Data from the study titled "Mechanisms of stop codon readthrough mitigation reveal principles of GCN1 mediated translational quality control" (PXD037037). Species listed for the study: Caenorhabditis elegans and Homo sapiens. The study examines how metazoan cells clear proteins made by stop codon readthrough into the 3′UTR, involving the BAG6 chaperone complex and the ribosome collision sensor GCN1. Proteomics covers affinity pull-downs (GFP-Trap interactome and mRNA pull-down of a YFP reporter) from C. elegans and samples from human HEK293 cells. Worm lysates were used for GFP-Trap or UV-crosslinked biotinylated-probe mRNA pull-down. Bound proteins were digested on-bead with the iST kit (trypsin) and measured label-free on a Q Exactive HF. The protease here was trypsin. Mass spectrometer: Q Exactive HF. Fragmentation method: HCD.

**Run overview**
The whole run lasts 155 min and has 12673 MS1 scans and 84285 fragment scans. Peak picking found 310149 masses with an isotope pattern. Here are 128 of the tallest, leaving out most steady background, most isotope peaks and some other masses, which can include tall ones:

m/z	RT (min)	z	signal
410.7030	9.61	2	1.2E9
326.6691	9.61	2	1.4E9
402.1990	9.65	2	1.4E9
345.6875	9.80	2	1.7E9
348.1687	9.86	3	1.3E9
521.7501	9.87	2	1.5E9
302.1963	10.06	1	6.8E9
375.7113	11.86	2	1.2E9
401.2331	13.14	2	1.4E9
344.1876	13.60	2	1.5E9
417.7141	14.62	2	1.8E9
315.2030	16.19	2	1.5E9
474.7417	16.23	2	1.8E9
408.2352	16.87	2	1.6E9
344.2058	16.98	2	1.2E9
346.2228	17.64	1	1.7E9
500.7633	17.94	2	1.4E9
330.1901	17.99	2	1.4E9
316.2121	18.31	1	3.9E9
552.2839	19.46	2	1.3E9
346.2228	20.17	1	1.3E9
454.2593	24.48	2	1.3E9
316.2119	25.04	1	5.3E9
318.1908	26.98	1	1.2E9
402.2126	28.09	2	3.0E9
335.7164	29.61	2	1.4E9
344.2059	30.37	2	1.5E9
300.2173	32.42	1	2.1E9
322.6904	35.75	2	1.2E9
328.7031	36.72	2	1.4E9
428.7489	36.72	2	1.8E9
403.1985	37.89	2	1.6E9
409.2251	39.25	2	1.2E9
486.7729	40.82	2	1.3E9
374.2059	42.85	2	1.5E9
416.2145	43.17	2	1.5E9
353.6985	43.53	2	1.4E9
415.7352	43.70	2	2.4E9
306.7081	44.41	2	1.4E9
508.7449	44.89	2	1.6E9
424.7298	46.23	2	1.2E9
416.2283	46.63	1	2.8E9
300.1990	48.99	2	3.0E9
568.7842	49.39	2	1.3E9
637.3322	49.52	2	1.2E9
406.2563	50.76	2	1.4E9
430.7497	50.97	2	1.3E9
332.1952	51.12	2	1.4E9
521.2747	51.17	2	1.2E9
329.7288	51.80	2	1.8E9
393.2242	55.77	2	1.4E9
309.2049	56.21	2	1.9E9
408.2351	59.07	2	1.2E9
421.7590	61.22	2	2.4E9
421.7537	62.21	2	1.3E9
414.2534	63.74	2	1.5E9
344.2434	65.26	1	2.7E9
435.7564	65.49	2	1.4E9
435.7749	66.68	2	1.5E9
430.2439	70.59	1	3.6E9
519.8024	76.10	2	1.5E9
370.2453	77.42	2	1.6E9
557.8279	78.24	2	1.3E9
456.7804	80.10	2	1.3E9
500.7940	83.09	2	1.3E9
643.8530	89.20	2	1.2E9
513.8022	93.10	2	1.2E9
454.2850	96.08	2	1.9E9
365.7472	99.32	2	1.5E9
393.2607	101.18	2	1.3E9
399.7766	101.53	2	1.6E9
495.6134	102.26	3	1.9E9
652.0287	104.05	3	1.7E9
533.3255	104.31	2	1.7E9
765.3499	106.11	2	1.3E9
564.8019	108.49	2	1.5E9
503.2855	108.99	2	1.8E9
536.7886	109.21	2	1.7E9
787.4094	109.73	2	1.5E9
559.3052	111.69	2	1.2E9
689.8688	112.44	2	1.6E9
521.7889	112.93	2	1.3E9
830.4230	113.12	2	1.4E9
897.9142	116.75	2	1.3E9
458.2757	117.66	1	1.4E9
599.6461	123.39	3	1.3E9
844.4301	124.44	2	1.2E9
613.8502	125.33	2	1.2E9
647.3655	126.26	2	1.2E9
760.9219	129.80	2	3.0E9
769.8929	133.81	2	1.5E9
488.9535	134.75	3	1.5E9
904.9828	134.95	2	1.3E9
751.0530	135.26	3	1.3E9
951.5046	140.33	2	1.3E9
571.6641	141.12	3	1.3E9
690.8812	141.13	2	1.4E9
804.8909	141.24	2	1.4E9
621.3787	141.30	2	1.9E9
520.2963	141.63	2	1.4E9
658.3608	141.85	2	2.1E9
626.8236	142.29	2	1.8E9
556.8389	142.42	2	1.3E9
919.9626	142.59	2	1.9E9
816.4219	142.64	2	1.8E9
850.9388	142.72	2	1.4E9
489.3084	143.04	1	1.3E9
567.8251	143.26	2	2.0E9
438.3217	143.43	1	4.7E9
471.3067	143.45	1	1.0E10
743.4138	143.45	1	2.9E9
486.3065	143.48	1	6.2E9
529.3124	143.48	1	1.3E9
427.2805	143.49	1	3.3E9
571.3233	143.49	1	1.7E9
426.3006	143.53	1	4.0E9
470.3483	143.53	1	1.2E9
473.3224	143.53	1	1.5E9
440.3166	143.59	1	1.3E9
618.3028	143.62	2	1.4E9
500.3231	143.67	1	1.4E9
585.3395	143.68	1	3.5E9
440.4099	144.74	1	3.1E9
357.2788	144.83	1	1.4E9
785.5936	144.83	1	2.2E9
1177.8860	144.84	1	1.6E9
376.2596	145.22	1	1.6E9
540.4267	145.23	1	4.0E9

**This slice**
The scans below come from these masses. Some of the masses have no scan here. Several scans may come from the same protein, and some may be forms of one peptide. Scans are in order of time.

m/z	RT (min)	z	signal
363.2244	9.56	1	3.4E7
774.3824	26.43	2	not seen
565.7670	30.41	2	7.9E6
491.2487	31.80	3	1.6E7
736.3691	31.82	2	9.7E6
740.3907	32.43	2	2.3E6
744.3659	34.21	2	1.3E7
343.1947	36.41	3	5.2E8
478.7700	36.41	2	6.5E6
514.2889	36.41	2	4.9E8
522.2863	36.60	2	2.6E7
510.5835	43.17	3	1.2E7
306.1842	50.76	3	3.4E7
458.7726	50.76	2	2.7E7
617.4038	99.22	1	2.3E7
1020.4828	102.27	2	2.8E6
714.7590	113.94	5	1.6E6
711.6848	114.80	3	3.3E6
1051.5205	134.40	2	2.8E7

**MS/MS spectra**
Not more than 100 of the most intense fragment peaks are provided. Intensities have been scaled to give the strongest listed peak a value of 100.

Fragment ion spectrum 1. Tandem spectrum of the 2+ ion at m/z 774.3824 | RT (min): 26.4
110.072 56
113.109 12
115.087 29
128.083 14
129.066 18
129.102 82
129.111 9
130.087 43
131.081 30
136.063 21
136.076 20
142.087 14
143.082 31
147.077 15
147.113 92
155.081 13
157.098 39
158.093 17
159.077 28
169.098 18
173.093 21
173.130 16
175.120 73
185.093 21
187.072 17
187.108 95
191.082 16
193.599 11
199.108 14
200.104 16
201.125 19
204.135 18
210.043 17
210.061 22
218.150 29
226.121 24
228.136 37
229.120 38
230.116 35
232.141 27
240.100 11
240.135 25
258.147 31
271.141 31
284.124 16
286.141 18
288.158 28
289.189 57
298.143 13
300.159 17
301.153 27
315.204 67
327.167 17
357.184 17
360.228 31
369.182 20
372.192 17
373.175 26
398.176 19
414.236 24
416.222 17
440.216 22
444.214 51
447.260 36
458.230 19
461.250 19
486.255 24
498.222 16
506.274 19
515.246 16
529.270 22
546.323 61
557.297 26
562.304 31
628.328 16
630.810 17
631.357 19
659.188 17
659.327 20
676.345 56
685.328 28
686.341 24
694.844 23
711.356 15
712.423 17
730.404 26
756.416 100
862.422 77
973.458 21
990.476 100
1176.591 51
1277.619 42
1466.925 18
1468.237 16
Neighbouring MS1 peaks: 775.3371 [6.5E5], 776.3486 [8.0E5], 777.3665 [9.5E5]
First choice: AAQTK[Carboxymethyl]QWNTTQGR
Assignment confidence: 0.75
Protein: Large ribosomal subunit protein uL22 (rpl-17, Q9BL19), if the peptide is right
Assignments:
- 115.087: a2
- 143.082: b2
- 158.093: y1-NH3
- 175.120: y1
- 232.141: y2
- 271.141: b3
- 301.153: AQT internal
- 372.192: b4
- 444.214: y4-NH3
- 461.250: y4
- 562.304: y5
- 630.810: y10-NH3^2
- 659.327: y6-NH3
- 676.345: y6
- 686.341: b6
- 694.844: y11-NH3^2
- 862.422: y7
- 973.458: y8-NH3
- 990.476: y8
- 1176.591: y9
- 1277.619: y10

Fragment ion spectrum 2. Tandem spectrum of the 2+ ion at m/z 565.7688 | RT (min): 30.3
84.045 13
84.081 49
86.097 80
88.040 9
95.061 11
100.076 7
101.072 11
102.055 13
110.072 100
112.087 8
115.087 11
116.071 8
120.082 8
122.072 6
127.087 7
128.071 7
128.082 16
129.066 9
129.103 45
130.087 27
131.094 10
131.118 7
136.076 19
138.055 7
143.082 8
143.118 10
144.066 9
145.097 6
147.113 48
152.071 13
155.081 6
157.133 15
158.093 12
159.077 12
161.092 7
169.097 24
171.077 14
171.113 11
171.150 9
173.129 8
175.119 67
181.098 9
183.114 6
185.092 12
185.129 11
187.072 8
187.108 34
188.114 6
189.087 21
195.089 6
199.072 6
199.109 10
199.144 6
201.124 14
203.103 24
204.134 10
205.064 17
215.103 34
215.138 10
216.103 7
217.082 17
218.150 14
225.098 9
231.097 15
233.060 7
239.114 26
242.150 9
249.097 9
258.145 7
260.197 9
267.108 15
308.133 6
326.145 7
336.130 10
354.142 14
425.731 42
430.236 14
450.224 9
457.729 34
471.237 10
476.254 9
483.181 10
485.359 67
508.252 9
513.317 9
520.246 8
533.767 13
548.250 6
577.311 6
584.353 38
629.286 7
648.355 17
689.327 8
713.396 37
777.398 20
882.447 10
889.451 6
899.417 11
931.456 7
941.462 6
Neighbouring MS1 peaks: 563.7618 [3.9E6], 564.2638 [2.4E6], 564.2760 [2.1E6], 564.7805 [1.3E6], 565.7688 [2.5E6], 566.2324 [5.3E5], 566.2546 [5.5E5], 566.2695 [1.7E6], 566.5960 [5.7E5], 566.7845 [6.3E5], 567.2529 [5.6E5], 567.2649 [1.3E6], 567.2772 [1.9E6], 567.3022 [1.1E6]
First choice: N[Deamidated]THEAAM[Oxidation]ALR
Assignment confidence: 0.99
Protein: Large ribosomal subunit protein uL22 (rpl-17, Q9BL19)
Assignments:
- 84.045: E-H2O immonium
- 86.097: L/I immonium
- 88.040: a1
- 102.055: E immonium
- 110.072: H immonium
- 112.087: R-NH3 immonium
- 158.093: y1-NH3
- 175.119: y1
- 189.087: a2
- 199.072: b2-H2O
- 217.082: b2
- 326.145: a3
- 336.130: b3-H2O
- 354.142: b3
- 425.731: y8-CH4SO^2
- 457.729: y8^2
- 476.254: y9-CH4SO^2
- 483.181: b4
- 508.252: y9^2
- 513.317: y5-CH4SO
- 533.767: p-CH4SO^2
- 577.311: y5
- 584.353: y6-CH4SO
- 648.355: y6
- 713.396: y7-CH4SO
- 777.398: y7

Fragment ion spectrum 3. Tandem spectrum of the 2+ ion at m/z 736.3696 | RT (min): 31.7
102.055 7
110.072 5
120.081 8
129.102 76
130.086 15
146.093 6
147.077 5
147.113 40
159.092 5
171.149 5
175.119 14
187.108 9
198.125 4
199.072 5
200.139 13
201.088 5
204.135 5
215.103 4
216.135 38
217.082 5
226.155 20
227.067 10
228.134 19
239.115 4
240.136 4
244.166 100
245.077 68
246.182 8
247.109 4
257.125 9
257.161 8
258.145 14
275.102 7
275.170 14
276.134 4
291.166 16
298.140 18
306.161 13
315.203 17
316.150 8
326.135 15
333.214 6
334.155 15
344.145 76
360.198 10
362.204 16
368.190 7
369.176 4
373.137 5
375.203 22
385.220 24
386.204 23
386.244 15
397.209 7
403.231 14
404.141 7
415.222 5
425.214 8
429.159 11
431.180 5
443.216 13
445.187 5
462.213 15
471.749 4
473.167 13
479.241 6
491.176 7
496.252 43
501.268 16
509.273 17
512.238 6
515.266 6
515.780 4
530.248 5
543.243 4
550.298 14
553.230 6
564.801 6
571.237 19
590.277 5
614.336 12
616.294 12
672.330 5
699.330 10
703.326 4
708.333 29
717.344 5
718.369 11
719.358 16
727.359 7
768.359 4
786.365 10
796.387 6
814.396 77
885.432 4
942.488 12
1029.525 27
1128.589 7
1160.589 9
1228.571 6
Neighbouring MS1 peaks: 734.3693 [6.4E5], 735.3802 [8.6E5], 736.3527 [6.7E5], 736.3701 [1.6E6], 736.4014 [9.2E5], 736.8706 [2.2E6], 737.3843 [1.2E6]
First choice: EDVVSKPTDDAAPK
Assignment confidence: 0.99
Protein: Large ribosomal subunit protein uL22 (rpl-17, Q9BL19)
Assignments:
- 102.055: a1
- 129.102: y1-H2O
- 130.086: y1-NH3
- 147.113: y1
- 187.108: VS internal
- 198.125: SK-H2O internal
- 215.103: DV internal
- 216.135: SK internal
- 217.082: a2
- 226.155: y2-H2O
- 227.067: b2-H2O
- 240.136: AAP internal
- 244.166: y2
- 245.077: b2
- 315.203: y3
- 316.150: a3
- 326.135: b3-H2O
- 344.145: b3
- 373.137: DDAA internal
- 386.244: y4
- 415.222: a4
- 443.216: b4
- 471.749: y9^2
- 501.268: y5
- 512.238: b5-H2O
- 515.266: y10^2
- 530.248: b5
- 564.801: y11^2
- 571.237: PTDDAA internal
- 614.336: y12^2
- 616.294: y6
- 699.330: y7-H2O
- 717.344: y7
- 727.359: p-H2O^2
- 796.387: y8-H2O
- 814.396: y8
- 942.488: y9
- 1029.525: y10
- 1128.589: y11
- 1228.571: b12

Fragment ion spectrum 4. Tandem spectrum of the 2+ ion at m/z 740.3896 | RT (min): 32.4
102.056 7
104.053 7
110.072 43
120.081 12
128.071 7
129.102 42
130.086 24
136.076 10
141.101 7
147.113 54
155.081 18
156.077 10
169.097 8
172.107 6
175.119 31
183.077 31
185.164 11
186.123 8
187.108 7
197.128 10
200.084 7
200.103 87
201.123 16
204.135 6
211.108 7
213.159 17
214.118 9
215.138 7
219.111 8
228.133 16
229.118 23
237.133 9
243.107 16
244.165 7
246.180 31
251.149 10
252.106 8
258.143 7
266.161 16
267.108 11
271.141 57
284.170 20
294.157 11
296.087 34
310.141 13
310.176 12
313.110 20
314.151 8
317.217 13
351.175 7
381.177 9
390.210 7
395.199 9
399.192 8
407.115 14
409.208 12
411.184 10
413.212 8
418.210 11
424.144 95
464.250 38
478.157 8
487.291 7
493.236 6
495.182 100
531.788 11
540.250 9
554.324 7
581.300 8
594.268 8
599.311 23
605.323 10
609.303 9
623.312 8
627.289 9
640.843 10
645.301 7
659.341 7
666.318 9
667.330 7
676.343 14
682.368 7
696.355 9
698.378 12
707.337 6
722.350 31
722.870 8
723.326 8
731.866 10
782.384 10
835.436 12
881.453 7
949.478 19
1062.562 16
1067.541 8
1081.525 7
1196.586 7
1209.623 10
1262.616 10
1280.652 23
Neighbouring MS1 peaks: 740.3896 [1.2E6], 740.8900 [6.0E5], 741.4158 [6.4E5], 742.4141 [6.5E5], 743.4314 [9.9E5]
First choice: AQAFLNHVK[Carboxymethyl]EHK
Assignment confidence: 0.75
Protein: Large ribosomal subunit protein uL22 (rpl-17, Q9BL19), if the peptide is right
Assignments:
- 102.056: E immonium
- 110.072: H immonium
- 120.081: F immonium
- 129.102: y1-H2O
- 130.086: y1-NH3
- 147.113: y1
- 172.107: a2
- 183.077: b2-NH3
- 200.103: b2
- 266.161: y2-H2O
- 271.141: b3
- 284.170: y2
- 351.175: NHV internal
- 390.210: a4
- 395.199: y3-H2O
- 413.212: y3
- 418.210: b4
- 531.788: y8^2
- 581.300: y4-H2O
- 599.311: y4
- 605.323: y9^2
- 640.843: y10^2
- 667.330: b11^2
- 696.355: y11-NH3^2
- 698.378: y5
- 731.866: p-NH3^2
- 782.384: b7
- 835.436: y6
- 881.453: b8
- 949.478: y7
- 1062.562: y8
- 1067.541: b9
- 1196.586: b10
- 1209.623: y9
- 1280.652: y10

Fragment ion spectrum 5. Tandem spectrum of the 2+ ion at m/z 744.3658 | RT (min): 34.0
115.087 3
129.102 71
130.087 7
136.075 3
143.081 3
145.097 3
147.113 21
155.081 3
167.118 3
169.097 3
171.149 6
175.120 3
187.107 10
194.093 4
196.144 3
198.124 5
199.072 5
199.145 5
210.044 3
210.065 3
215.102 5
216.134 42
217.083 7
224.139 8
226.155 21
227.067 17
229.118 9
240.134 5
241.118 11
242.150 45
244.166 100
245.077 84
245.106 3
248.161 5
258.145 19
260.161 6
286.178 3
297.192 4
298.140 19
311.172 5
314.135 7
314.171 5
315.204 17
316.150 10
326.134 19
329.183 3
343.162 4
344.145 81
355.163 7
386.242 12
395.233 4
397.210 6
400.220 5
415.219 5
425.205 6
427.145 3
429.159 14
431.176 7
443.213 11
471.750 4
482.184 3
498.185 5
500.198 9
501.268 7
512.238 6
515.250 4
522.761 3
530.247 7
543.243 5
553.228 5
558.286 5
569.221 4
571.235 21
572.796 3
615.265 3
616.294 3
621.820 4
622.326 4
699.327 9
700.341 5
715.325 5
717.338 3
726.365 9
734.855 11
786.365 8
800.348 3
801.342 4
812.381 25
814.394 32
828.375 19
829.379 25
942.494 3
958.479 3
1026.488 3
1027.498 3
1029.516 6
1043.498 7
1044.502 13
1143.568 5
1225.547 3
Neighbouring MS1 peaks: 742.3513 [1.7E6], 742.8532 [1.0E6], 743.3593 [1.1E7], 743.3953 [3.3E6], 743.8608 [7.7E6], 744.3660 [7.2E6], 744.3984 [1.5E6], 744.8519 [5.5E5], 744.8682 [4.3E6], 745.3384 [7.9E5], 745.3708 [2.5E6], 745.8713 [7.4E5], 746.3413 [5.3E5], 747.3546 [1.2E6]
First choice: EDVVSKP[Oxidation]TDDAAPK
Assignment confidence: 0.45
Protein: Large ribosomal subunit protein uL22 (rpl-17, Q9BL19), if the peptide is right
Assignments:
- 115.087: AA-CO internal
- 129.102: y1-H2O
- 130.087: y1-NH3
- 143.081: AA internal
- 147.113: y1
- 169.097: AP internal
- 171.149: VV-CO internal
- 187.107: VS internal
- 198.124: SK-H2O internal
- 199.145: VV internal
- 215.102: DV internal
- 216.134: SK internal
- 217.083: a2
- 226.155: y2-H2O
- 227.067: b2-H2O
- 240.134: AAP internal
- 242.150: KP[Oxidation] internal
- 244.166: y2
- 245.077: b2
- 286.178: VVS internal
- 297.192: y3-H2O
- 311.172: SKP[Oxidation]-H2O internal
- 314.171: DVV internal
- 315.204: y3
- 316.150: a3
- 326.134: b3-H2O
- 329.183: SKP[Oxidation] internal
- 344.145: b3
- 355.163: DAAP internal
- 386.242: y4
- 415.219: a4
- 425.205: b4-H2O
- 443.213: b4
- 501.268: y5
- 512.238: b5-H2O
- 530.247: b5
- 572.796: y11^2
- 616.294: y6
- 622.326: y12^2
- 699.327: y7-H2O
- 717.338: y7
- 812.381: y8-H2O
- 958.479: y9
- 1027.498: y10-H2O

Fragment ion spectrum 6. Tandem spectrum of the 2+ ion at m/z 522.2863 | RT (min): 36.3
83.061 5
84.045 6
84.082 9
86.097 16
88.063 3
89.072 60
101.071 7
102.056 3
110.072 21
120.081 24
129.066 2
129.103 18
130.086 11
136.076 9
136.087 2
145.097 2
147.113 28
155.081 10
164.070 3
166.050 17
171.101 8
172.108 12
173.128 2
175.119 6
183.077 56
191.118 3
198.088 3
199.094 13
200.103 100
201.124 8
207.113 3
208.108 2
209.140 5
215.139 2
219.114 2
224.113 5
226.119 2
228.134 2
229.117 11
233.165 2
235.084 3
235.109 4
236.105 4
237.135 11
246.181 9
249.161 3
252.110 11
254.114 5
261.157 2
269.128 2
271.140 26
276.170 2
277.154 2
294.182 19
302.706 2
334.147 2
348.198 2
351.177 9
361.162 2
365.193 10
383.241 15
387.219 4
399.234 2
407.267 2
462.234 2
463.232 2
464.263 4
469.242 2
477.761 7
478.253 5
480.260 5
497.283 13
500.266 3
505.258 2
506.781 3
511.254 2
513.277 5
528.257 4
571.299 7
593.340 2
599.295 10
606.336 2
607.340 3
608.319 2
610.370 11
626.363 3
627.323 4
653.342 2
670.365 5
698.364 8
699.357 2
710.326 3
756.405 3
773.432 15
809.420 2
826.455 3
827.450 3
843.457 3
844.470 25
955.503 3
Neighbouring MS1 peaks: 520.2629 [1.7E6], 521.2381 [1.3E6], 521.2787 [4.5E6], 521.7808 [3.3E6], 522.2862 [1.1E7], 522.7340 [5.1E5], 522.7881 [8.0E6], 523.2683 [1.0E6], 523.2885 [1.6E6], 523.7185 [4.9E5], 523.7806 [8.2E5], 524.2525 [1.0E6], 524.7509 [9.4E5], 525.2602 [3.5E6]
First choice: unassigned

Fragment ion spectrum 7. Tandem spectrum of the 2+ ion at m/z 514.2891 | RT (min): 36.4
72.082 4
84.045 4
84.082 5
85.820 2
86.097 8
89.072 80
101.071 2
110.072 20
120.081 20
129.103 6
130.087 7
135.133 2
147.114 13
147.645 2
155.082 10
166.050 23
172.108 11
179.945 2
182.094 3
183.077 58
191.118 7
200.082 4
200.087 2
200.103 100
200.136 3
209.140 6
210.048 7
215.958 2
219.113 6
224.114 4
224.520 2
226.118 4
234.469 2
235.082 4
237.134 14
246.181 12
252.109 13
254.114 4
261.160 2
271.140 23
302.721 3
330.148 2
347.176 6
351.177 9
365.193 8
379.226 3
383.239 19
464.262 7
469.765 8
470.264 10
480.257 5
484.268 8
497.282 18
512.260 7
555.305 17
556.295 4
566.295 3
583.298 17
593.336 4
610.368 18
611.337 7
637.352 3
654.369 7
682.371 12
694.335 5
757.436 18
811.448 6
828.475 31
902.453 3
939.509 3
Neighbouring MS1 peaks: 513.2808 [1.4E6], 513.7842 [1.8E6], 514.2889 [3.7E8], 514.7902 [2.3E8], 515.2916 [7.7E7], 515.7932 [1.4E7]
First choice: AQAFLNHVK
Assignment confidence: 0.99
Protein: Large ribosomal subunit protein uL22 (rpl-17, Q9BL19)
Assignments:
- 72.082: V immonium
- 84.045: Q-NH3 immonium
- 84.082: K-NH3 immonium
- 86.097: L/I immonium
- 101.071: Q immonium
- 110.072: H immonium
- 120.081: F immonium
- 129.103: y1-H2O
- 130.087: y1-NH3
- 147.114: y1
- 172.108: a2
- 182.094: b2-H2O
- 183.077: b2-NH3
- 191.118: AF-CO internal
- 200.103: b2
- 209.140: HV-CO internal
- 219.113: AF internal
- 224.114: NH-CO internal
- 237.134: HV internal
- 246.181: y2
- 252.109: NH internal
- 254.114: b3-NH3
- 261.160: FL internal
- 271.140: b3
- 351.177: NHV internal
- 365.193: LNH internal
- 379.226: y6^2
- 383.239: y3
- 464.262: LNHV internal
- 470.264: y8-NH3^2
- 480.257: y4-NH3
- 497.282: y4
- 512.260: FLNH internal
- 593.336: y5-NH3
- 610.368: y5
- 757.436: y6
- 811.448: y7-NH3
- 828.475: y7
- 939.509: y8-NH3

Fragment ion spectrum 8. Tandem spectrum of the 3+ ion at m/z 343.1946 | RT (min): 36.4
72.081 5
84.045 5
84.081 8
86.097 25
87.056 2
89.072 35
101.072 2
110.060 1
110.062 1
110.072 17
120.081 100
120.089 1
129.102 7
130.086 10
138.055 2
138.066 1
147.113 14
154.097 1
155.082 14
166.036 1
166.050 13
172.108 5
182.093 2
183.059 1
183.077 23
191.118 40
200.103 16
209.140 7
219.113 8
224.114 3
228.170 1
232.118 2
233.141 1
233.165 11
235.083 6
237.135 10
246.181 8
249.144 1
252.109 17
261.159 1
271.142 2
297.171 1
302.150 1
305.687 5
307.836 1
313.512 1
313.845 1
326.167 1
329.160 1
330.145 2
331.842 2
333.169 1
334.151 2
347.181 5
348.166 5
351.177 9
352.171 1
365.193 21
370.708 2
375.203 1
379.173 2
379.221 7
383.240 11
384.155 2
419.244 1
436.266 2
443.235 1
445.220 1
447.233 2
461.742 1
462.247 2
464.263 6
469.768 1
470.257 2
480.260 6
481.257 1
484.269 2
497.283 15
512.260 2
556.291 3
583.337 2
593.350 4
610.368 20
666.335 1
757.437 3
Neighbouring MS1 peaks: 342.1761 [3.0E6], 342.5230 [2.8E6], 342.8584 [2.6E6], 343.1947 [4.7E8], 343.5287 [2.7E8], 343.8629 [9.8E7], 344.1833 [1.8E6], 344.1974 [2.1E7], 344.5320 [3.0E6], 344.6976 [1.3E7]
Same neutral mass as scan 7, in a different charge state and at about the same time. Shared peaks include that scan's b3, y1, y2, y3, y4, y5, y6 and y6^2.
First choice: AQAFLNHVK
Assignment confidence: 0.99
Protein: Large ribosomal subunit protein uL22 (rpl-17, Q9BL19)
Assignments:
- 72.081: V immonium
- 84.045: Q-NH3 immonium
- 84.081: K-NH3 immonium
- 86.097: L/I immonium
- 87.056: N immonium
- 101.072: Q immonium
- 110.072: H immonium
- 120.081: F immonium
- 129.102: y1-H2O
- 130.086: y1-NH3
- 147.113: y1
- 172.108: a2
- 182.093: b2-H2O
- 183.077: b2-NH3
- 191.118: AF-CO internal
- 200.103: b2
- 209.140: HV-CO internal
- 219.113: AF internal
- 224.114: NH-CO internal
- 228.170: y2-H2O
- 233.165: FL-CO internal
- 237.135: HV internal
- 246.181: y2
- 249.144: y4^2
- 252.109: NH internal
- 261.159: FL internal
- 271.142: b3
- 297.171: y5-NH3^2
- 305.687: y5^2
- 351.177: NHV internal
- 365.193: LNH internal
- 370.708: y6-NH3^2
- 375.203: FLN internal
- 379.221: y6^2
- 383.240: y3
- 464.263: LNHV internal
- 470.257: y8-NH3^2
- 480.260: y4-NH3
- 497.283: y4
- 512.260: FLNH internal
- 610.368: y5
- 757.437: y6

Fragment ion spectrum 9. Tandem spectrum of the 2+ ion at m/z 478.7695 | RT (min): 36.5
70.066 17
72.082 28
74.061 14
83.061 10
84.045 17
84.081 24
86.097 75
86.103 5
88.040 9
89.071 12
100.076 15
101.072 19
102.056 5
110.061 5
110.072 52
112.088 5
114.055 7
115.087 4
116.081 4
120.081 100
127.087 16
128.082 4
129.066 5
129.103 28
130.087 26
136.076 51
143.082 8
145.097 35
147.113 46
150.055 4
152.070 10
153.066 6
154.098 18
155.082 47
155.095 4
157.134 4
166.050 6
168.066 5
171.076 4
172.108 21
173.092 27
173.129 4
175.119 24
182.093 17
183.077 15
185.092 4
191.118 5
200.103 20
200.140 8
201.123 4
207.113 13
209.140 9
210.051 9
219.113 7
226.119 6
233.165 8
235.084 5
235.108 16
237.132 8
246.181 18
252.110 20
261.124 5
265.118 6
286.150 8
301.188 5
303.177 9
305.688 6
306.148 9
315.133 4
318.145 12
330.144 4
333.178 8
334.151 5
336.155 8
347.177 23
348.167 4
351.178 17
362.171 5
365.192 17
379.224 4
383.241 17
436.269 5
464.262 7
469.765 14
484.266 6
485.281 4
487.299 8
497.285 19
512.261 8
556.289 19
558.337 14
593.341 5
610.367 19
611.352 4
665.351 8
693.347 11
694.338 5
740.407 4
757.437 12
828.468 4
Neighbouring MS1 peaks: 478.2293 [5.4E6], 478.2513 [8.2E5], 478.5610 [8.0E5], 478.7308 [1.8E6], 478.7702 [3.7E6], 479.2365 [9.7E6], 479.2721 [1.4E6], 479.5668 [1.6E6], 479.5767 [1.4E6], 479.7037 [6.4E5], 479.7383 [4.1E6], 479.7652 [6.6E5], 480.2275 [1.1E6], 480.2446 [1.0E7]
Compared with scan 8, this peptide measures about 71.04 Da lighter. The two peak together, so the shorter may have broken off the longer in the ion source. Recurring here: scan 8's y1, y2, y3, y4, y5, y5^2, y6 and y6^2. Moved by the same mass: scan 8's b3 to 200.103 (b2 here).
First choice: QAFLNHVK
Assignment confidence: 0.99
Protein: Large ribosomal subunit protein uL22 (rpl-17, Q9BL19)
Assignments:
- 72.082: V immonium
- 84.045: Q-NH3 immonium
- 84.081: K-NH3 immonium
- 86.097: L/I immonium
- 101.072: a1
- 110.072: H immonium
- 120.081: F immonium
- 129.103: y1-H2O
- 130.087: y1-NH3
- 147.113: y1
- 172.108: a2
- 182.093: b2-H2O
- 183.077: b2-NH3
- 191.118: AF-CO internal
- 200.103: b2
- 219.113: AF internal
- 246.181: y2
- 252.110: NH internal
- 305.688: y5^2
- 330.144: b3-NH3
- 351.178: NHV internal
- 365.192: LNH internal
- 379.224: y6^2
- 383.241: y3
- 464.262: LNHV internal
- 469.765: p-H2O^2
- 497.285: y4
- 512.261: FLNH internal
- 556.289: b5-H2O
- 593.341: y5-NH3
- 610.367: y5
- 693.347: b6-H2O
- 694.338: b6-NH3
- 740.407: y6-NH3
- 757.437: y6
- 828.468: y7

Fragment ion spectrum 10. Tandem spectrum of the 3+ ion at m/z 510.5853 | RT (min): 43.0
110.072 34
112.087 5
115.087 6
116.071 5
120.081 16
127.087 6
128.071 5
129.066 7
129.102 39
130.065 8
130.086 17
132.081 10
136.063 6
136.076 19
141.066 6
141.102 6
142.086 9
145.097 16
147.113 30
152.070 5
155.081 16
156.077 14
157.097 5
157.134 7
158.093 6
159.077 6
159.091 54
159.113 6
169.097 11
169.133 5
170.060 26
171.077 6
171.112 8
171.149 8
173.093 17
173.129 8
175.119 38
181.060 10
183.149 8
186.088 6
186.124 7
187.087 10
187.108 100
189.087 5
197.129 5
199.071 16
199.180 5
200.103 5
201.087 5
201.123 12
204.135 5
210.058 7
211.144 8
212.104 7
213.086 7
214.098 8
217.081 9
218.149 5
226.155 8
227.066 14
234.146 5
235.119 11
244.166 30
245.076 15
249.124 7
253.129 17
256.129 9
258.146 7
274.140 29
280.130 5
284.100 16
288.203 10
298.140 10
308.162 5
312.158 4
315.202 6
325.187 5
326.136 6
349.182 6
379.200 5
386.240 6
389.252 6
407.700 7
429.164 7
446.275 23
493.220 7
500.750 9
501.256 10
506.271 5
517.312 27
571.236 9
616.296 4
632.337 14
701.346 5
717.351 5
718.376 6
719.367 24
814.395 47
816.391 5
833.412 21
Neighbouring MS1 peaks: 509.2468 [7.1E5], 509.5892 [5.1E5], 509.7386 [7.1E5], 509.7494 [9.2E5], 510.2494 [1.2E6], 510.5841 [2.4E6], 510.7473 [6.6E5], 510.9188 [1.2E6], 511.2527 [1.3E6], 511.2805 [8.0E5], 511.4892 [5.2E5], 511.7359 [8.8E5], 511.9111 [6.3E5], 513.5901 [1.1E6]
Relative to scan 3, the neutral mass is about 58.01 Da heavier. Recurring here: scan 3's b2, y1, y2, y3, y4, y6 and y8. Shifted by that mass, divided by the ion's charge: that scan's y9^2 to 500.750.
First choice: EDVVSK[Carboxymethyl]PTDDAAPK
Assignment confidence: 0.75
Protein: Large ribosomal subunit protein uL22 (rpl-17, Q9BL19), if the peptide is right
Assignments:
- 129.102: y1-H2O
- 130.086: y1-NH3
- 147.113: y1
- 217.081: a2
- 226.155: y2-H2O
- 227.066: b2-H2O
- 244.166: y2
- 245.076: b2
- 315.202: y3
- 326.136: b3-H2O
- 386.240: y4
- 407.700: y8^2
- 500.750: y9^2
- 501.256: y9^2 isotope
- 616.296: y6
- 814.395: y8

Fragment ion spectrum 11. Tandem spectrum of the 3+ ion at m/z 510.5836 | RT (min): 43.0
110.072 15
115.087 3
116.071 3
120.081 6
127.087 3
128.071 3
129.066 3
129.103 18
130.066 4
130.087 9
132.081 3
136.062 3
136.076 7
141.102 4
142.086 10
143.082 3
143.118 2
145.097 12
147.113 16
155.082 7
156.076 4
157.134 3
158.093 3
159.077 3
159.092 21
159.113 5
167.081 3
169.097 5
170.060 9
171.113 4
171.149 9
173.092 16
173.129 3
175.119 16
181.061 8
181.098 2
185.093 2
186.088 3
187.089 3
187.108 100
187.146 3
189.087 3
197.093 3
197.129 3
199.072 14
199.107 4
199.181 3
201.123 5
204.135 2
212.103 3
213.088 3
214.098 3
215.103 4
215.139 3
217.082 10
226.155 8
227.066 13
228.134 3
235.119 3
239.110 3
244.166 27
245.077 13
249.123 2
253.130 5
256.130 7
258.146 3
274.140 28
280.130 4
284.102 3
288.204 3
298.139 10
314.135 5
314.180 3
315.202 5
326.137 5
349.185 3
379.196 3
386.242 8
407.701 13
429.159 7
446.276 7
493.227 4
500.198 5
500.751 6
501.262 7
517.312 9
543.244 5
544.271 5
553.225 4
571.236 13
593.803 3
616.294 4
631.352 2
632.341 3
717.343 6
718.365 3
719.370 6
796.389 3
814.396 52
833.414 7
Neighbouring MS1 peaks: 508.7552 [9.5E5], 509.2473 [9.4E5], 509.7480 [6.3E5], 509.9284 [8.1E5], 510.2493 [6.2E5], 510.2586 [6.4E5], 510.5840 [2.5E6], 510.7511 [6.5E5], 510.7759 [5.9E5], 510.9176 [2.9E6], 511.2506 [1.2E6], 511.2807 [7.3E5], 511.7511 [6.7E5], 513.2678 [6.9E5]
Compared with scan 3, the neutral mass is about 58.00 Da heavier. Shared peaks include that scan's y1, y2, y3, y4, y5, y6, y7 and y8. Shifted by that mass, divided by the ion's charge: scan 3's y9^2 to 500.751, y10^2 to 544.271, y11^2 to 593.803.
First choice: EDVVSK[Carboxymethyl]PTDDAAPK
Assignment confidence: 0.75
Protein: Large ribosomal subunit protein uL22 (rpl-17, Q9BL19), if the peptide is right
Assignments:
- 129.103: y1-H2O
- 130.087: y1-NH3
- 147.113: y1
- 217.082: a2
- 226.155: y2-H2O
- 227.066: b2-H2O
- 244.166: y2
- 245.077: b2
- 314.135: PTD internal
- 315.202: y3
- 326.137: b3-H2O
- 386.242: y4
- 407.701: y8^2
- 429.159: PTDD internal
- 500.198: PTDDA internal
- 500.751: y9^2
- 501.262: y5
- 544.271: y10^2
- 571.236: PTDDAA internal
- 593.803: y11^2
- 616.294: y6
- 717.343: y7
- 796.389: y8-H2O
- 814.396: y8

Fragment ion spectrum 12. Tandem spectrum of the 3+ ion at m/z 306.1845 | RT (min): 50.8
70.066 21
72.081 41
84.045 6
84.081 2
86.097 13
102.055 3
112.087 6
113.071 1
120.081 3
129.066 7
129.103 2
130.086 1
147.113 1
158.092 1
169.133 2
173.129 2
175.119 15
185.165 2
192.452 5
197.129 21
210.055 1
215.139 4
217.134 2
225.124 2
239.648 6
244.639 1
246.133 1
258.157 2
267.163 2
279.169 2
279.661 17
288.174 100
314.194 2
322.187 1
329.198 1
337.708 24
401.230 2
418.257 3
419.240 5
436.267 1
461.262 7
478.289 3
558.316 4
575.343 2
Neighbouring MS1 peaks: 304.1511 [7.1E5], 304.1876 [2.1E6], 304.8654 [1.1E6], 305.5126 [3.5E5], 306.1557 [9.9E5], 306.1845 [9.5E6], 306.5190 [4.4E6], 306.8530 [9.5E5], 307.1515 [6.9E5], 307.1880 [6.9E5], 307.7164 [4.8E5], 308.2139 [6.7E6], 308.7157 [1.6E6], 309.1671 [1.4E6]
First choice: EIVPFRR
Assignment confidence: 0.98
Protein: Large ribosomal subunit protein uL22 (rpl-17, Q9BL19)
Assignments:
- 70.066: P immonium
- 72.081: V immonium
- 84.045: E-H2O immonium
- 86.097: L/I immonium
- 102.055: a1
- 112.087: R-NH3 immonium
- 120.081: F immonium
- 158.092: y1-NH3
- 169.133: VP-CO internal
- 175.119: y1
- 192.452: y4^3
- 197.129: VP internal
- 215.139: a2
- 225.124: b2-H2O
- 239.648: y3^2
- 279.661: y4-NH3^2
- 288.174: y4^2
- 314.194: y2-NH3
- 329.198: y5-NH3^2
- 337.708: y5^2
- 401.230: PFR internal
- 461.262: y3-NH3
- 478.289: y3
- 558.316: y4-NH3
- 575.343: y4

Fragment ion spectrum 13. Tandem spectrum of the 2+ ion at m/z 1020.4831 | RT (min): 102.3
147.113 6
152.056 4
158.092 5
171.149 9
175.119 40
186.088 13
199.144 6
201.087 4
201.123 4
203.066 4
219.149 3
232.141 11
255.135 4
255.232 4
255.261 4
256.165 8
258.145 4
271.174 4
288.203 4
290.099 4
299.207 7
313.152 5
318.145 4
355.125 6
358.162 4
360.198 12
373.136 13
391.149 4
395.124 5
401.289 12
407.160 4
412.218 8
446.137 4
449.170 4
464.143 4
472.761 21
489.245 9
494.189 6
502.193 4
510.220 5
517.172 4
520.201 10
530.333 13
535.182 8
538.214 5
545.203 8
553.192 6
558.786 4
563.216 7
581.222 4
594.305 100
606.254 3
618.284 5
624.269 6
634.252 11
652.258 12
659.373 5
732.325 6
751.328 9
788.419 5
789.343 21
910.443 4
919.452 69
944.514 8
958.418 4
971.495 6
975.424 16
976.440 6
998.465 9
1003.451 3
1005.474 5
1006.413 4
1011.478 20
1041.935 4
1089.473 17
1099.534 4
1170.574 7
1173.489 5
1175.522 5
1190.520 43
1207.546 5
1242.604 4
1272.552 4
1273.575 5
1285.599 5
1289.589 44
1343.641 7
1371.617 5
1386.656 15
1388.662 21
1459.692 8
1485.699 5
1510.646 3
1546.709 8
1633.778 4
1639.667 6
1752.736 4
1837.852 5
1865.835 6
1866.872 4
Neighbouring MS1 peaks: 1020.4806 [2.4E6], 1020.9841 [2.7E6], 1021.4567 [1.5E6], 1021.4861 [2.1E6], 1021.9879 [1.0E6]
First choice: SDSTFVTDAGDREEELLR
Assignment confidence: 0.99
Protein: Zinc transporter ZIP8 (zipt-15, U4PS08)
Assignments:
- 158.092: y1-NH3
- 175.119: y1
- 201.123: VT internal
- 203.066: b2
- 271.174: y2-NH3
- 288.203: y2
- 290.099: b3
- 373.136: b4-H2O
- 391.149: b4
- 401.289: y3
- 510.220: a5
- 520.201: b5-H2O
- 530.333: y4
- 538.214: b5
- 558.786: y9^2
- 594.305: y10^2
- 659.373: y5
- 788.419: y6
- 910.443: y16-H2O^2
- 919.452: y16^2
- 944.514: y7
- 1011.478: p-H2O^2
- 1099.534: y9-NH3
- 1170.574: y10-NH3
- 1285.599: y11-NH3
- 1386.656: y12-NH3
- 1485.699: y13-NH3
- 1510.646: b14
- 1639.667: b15
- 1752.736: b16
- 1837.852: a17
- 1865.835: b17

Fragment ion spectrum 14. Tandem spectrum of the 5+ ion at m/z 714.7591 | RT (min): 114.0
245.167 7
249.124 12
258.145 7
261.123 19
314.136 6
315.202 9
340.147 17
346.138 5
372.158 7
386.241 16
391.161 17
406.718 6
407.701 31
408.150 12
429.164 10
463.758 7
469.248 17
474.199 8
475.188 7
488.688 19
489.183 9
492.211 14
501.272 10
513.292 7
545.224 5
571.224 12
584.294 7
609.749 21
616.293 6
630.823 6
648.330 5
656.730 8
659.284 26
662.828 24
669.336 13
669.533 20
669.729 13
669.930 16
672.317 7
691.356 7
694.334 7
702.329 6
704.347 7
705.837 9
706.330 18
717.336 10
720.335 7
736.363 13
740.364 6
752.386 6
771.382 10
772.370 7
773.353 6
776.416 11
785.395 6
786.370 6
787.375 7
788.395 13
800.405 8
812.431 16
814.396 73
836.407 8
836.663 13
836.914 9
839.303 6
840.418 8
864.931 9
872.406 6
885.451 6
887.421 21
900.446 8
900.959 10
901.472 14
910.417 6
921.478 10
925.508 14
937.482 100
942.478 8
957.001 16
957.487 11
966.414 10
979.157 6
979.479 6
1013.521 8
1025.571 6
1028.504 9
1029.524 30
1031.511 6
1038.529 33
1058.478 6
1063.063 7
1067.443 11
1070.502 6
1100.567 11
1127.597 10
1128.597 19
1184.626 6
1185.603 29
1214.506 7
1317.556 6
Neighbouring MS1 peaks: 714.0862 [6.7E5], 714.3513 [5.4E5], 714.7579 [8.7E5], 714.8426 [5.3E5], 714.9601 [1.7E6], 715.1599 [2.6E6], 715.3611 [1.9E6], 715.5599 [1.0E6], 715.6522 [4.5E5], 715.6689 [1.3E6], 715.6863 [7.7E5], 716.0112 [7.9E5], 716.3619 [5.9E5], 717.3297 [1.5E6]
Relative to scan 3, the neutral mass is about 2098.03 Da heavier. The peaks in common include that scan's y4, y5, y6, y7, y8, y9, y10 and y11.
First choice: INPYM[Oxidation]SSPC[Carbamidomethyl]HIEVILAEKEDVVSKPTDDAAPK
Assignment confidence: 0.99
Protein: Large ribosomal subunit protein uL22 (rpl-17, Q9BL19)
Assignments:
- 314.136: PTD internal
- 315.202: y3
- 386.241: y4
- 407.701: y8^2
- 501.272: y5
- 616.293: y6
- 662.828: y13-H2O^2
- 717.336: y7
- 736.363: y14^2
- 800.405: y15^2
- 814.396: y8
- 864.931: y16^2
- 900.446: y17^2
- 942.478: y9
- 957.001: y18^2
- 979.157: y27^3
- 1013.521: y19^2
- 1029.524: y10
- 1063.063: y20^2
- 1127.597: y21^2
- 1128.597: y11

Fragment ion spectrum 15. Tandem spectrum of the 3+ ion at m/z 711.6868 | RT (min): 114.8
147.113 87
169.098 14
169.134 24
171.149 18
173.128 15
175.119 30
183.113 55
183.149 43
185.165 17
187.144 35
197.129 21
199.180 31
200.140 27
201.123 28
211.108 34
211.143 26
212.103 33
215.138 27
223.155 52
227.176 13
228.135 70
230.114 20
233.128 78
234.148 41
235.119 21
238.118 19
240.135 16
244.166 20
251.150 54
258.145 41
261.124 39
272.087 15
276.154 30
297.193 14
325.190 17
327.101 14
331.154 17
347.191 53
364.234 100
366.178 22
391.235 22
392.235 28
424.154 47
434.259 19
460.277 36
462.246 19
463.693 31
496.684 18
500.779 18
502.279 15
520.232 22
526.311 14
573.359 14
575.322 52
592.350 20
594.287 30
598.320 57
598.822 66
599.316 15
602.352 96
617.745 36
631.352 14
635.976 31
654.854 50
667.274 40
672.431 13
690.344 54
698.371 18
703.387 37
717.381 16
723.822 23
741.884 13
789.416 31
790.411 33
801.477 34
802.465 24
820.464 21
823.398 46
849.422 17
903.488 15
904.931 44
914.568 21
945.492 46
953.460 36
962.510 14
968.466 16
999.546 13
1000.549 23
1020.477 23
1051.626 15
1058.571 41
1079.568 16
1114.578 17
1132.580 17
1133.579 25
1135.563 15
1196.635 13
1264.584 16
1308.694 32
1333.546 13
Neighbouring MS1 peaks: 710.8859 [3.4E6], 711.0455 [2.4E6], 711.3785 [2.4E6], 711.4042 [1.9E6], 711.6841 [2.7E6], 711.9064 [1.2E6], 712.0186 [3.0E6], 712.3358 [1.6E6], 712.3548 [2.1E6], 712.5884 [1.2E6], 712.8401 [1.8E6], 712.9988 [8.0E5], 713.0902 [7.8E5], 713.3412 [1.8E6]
First choice: INPYM[Dioxidation]SSPC[Carbamidomethyl]HIEVILAEK
Assignment confidence: 0.90
Protein: Large ribosomal subunit protein uL22 (rpl-17, Q9BL19)
Assignments:
- 147.113: y1
- 200.140: a2
- 211.108: b2-NH3
- 228.135: b2
- 258.145: y2-H2O
- 276.154: y2
- 297.193: a3
- 325.190: b3
- 347.191: y3
- 392.235: y7-H2O^2
- 424.154: PYM[Dioxidation] internal
- 460.277: y4
- 526.311: y9^2
- 573.359: y5
- 635.976: y16^3
- 654.854: y11^2
- 672.431: y6
- 698.371: y12^2
- 741.884: y13^2
- 801.477: y7
- 823.398: y14^2
- 904.931: y15^2
- 914.568: y8
- 953.460: y16^2
- 1051.626: y9
- 1308.694: y11

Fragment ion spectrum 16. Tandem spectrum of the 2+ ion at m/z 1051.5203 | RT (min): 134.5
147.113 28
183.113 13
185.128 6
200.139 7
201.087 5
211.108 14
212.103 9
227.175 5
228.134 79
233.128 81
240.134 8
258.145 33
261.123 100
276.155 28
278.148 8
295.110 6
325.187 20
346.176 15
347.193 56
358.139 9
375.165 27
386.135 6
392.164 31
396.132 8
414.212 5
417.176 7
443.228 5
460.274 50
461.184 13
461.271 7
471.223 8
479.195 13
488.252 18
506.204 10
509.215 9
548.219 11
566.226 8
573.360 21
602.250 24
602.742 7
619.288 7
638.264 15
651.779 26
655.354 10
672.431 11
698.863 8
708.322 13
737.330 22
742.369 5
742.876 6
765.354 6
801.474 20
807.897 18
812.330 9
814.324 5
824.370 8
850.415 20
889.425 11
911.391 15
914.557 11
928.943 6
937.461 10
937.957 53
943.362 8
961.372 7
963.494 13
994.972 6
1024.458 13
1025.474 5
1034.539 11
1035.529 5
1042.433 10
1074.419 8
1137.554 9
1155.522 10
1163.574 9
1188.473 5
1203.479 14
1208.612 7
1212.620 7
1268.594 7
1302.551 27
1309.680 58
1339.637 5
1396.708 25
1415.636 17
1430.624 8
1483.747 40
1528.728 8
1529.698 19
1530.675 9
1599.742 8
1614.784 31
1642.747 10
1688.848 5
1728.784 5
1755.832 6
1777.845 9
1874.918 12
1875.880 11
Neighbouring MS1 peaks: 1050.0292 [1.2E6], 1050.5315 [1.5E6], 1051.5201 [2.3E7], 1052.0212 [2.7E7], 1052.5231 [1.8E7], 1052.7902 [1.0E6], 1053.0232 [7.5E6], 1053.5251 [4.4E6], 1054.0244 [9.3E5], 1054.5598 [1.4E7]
First choice: not identified

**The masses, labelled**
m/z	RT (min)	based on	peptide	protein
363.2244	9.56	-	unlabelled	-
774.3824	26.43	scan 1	AAQTK[Carboxymethyl]QWNTTQGR (uncertain)	rpl-17, if the peptide is right
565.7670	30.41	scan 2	N[Deamidated]THEAAM[Oxidation]ALR	rpl-17
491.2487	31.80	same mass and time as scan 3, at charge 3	EDVVSKPTDDAAPK	rpl-17
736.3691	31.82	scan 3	EDVVSKPTDDAAPK	rpl-17
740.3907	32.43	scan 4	AQAFLNHVK[Carboxymethyl]EHK (uncertain)	rpl-17, if the peptide is right
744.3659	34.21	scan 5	EDVVSKP[Oxidation]TDDAAPK (only a guess)	rpl-17, if the peptide is right
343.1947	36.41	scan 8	AQAFLNHVK	rpl-17
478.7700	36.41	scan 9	QAFLNHVK	rpl-17
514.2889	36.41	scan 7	AQAFLNHVK	rpl-17
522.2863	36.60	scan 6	unlabelled	-
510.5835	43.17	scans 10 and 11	EDVVSK[Carboxymethyl]PTDDAAPK (uncertain)	rpl-17, if the peptide is right
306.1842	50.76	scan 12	EIVPFRR	rpl-17
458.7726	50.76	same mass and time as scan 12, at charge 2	EIVPFRR	rpl-17
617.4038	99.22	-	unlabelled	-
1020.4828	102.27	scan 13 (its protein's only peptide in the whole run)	SDSTFVTDAGDREEELLR	zipt-15 (rests on one peptide)
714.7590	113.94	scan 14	INPYM[Oxidation]SSPC[Carbamidomethyl]HIEVILAEKEDVVSKPTDDAAPK	rpl-17
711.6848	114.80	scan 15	INPYM[Dioxidation]SSPC[Carbamidomethyl]HIEVILAEK	rpl-17
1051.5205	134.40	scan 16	unlabelled	-

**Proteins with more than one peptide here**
- Scans 2, 3, 7, 8, 9, 12, 14 and 15: 7 peptides of Large ribosomal subunit protein uL22 (rpl-17, Q9BL19). These scans cover residues 30-39, 46-54, 58-64 and 138-169 of its 187 residues. Scans 1, 4, 5, 10 and 11 may belong here too.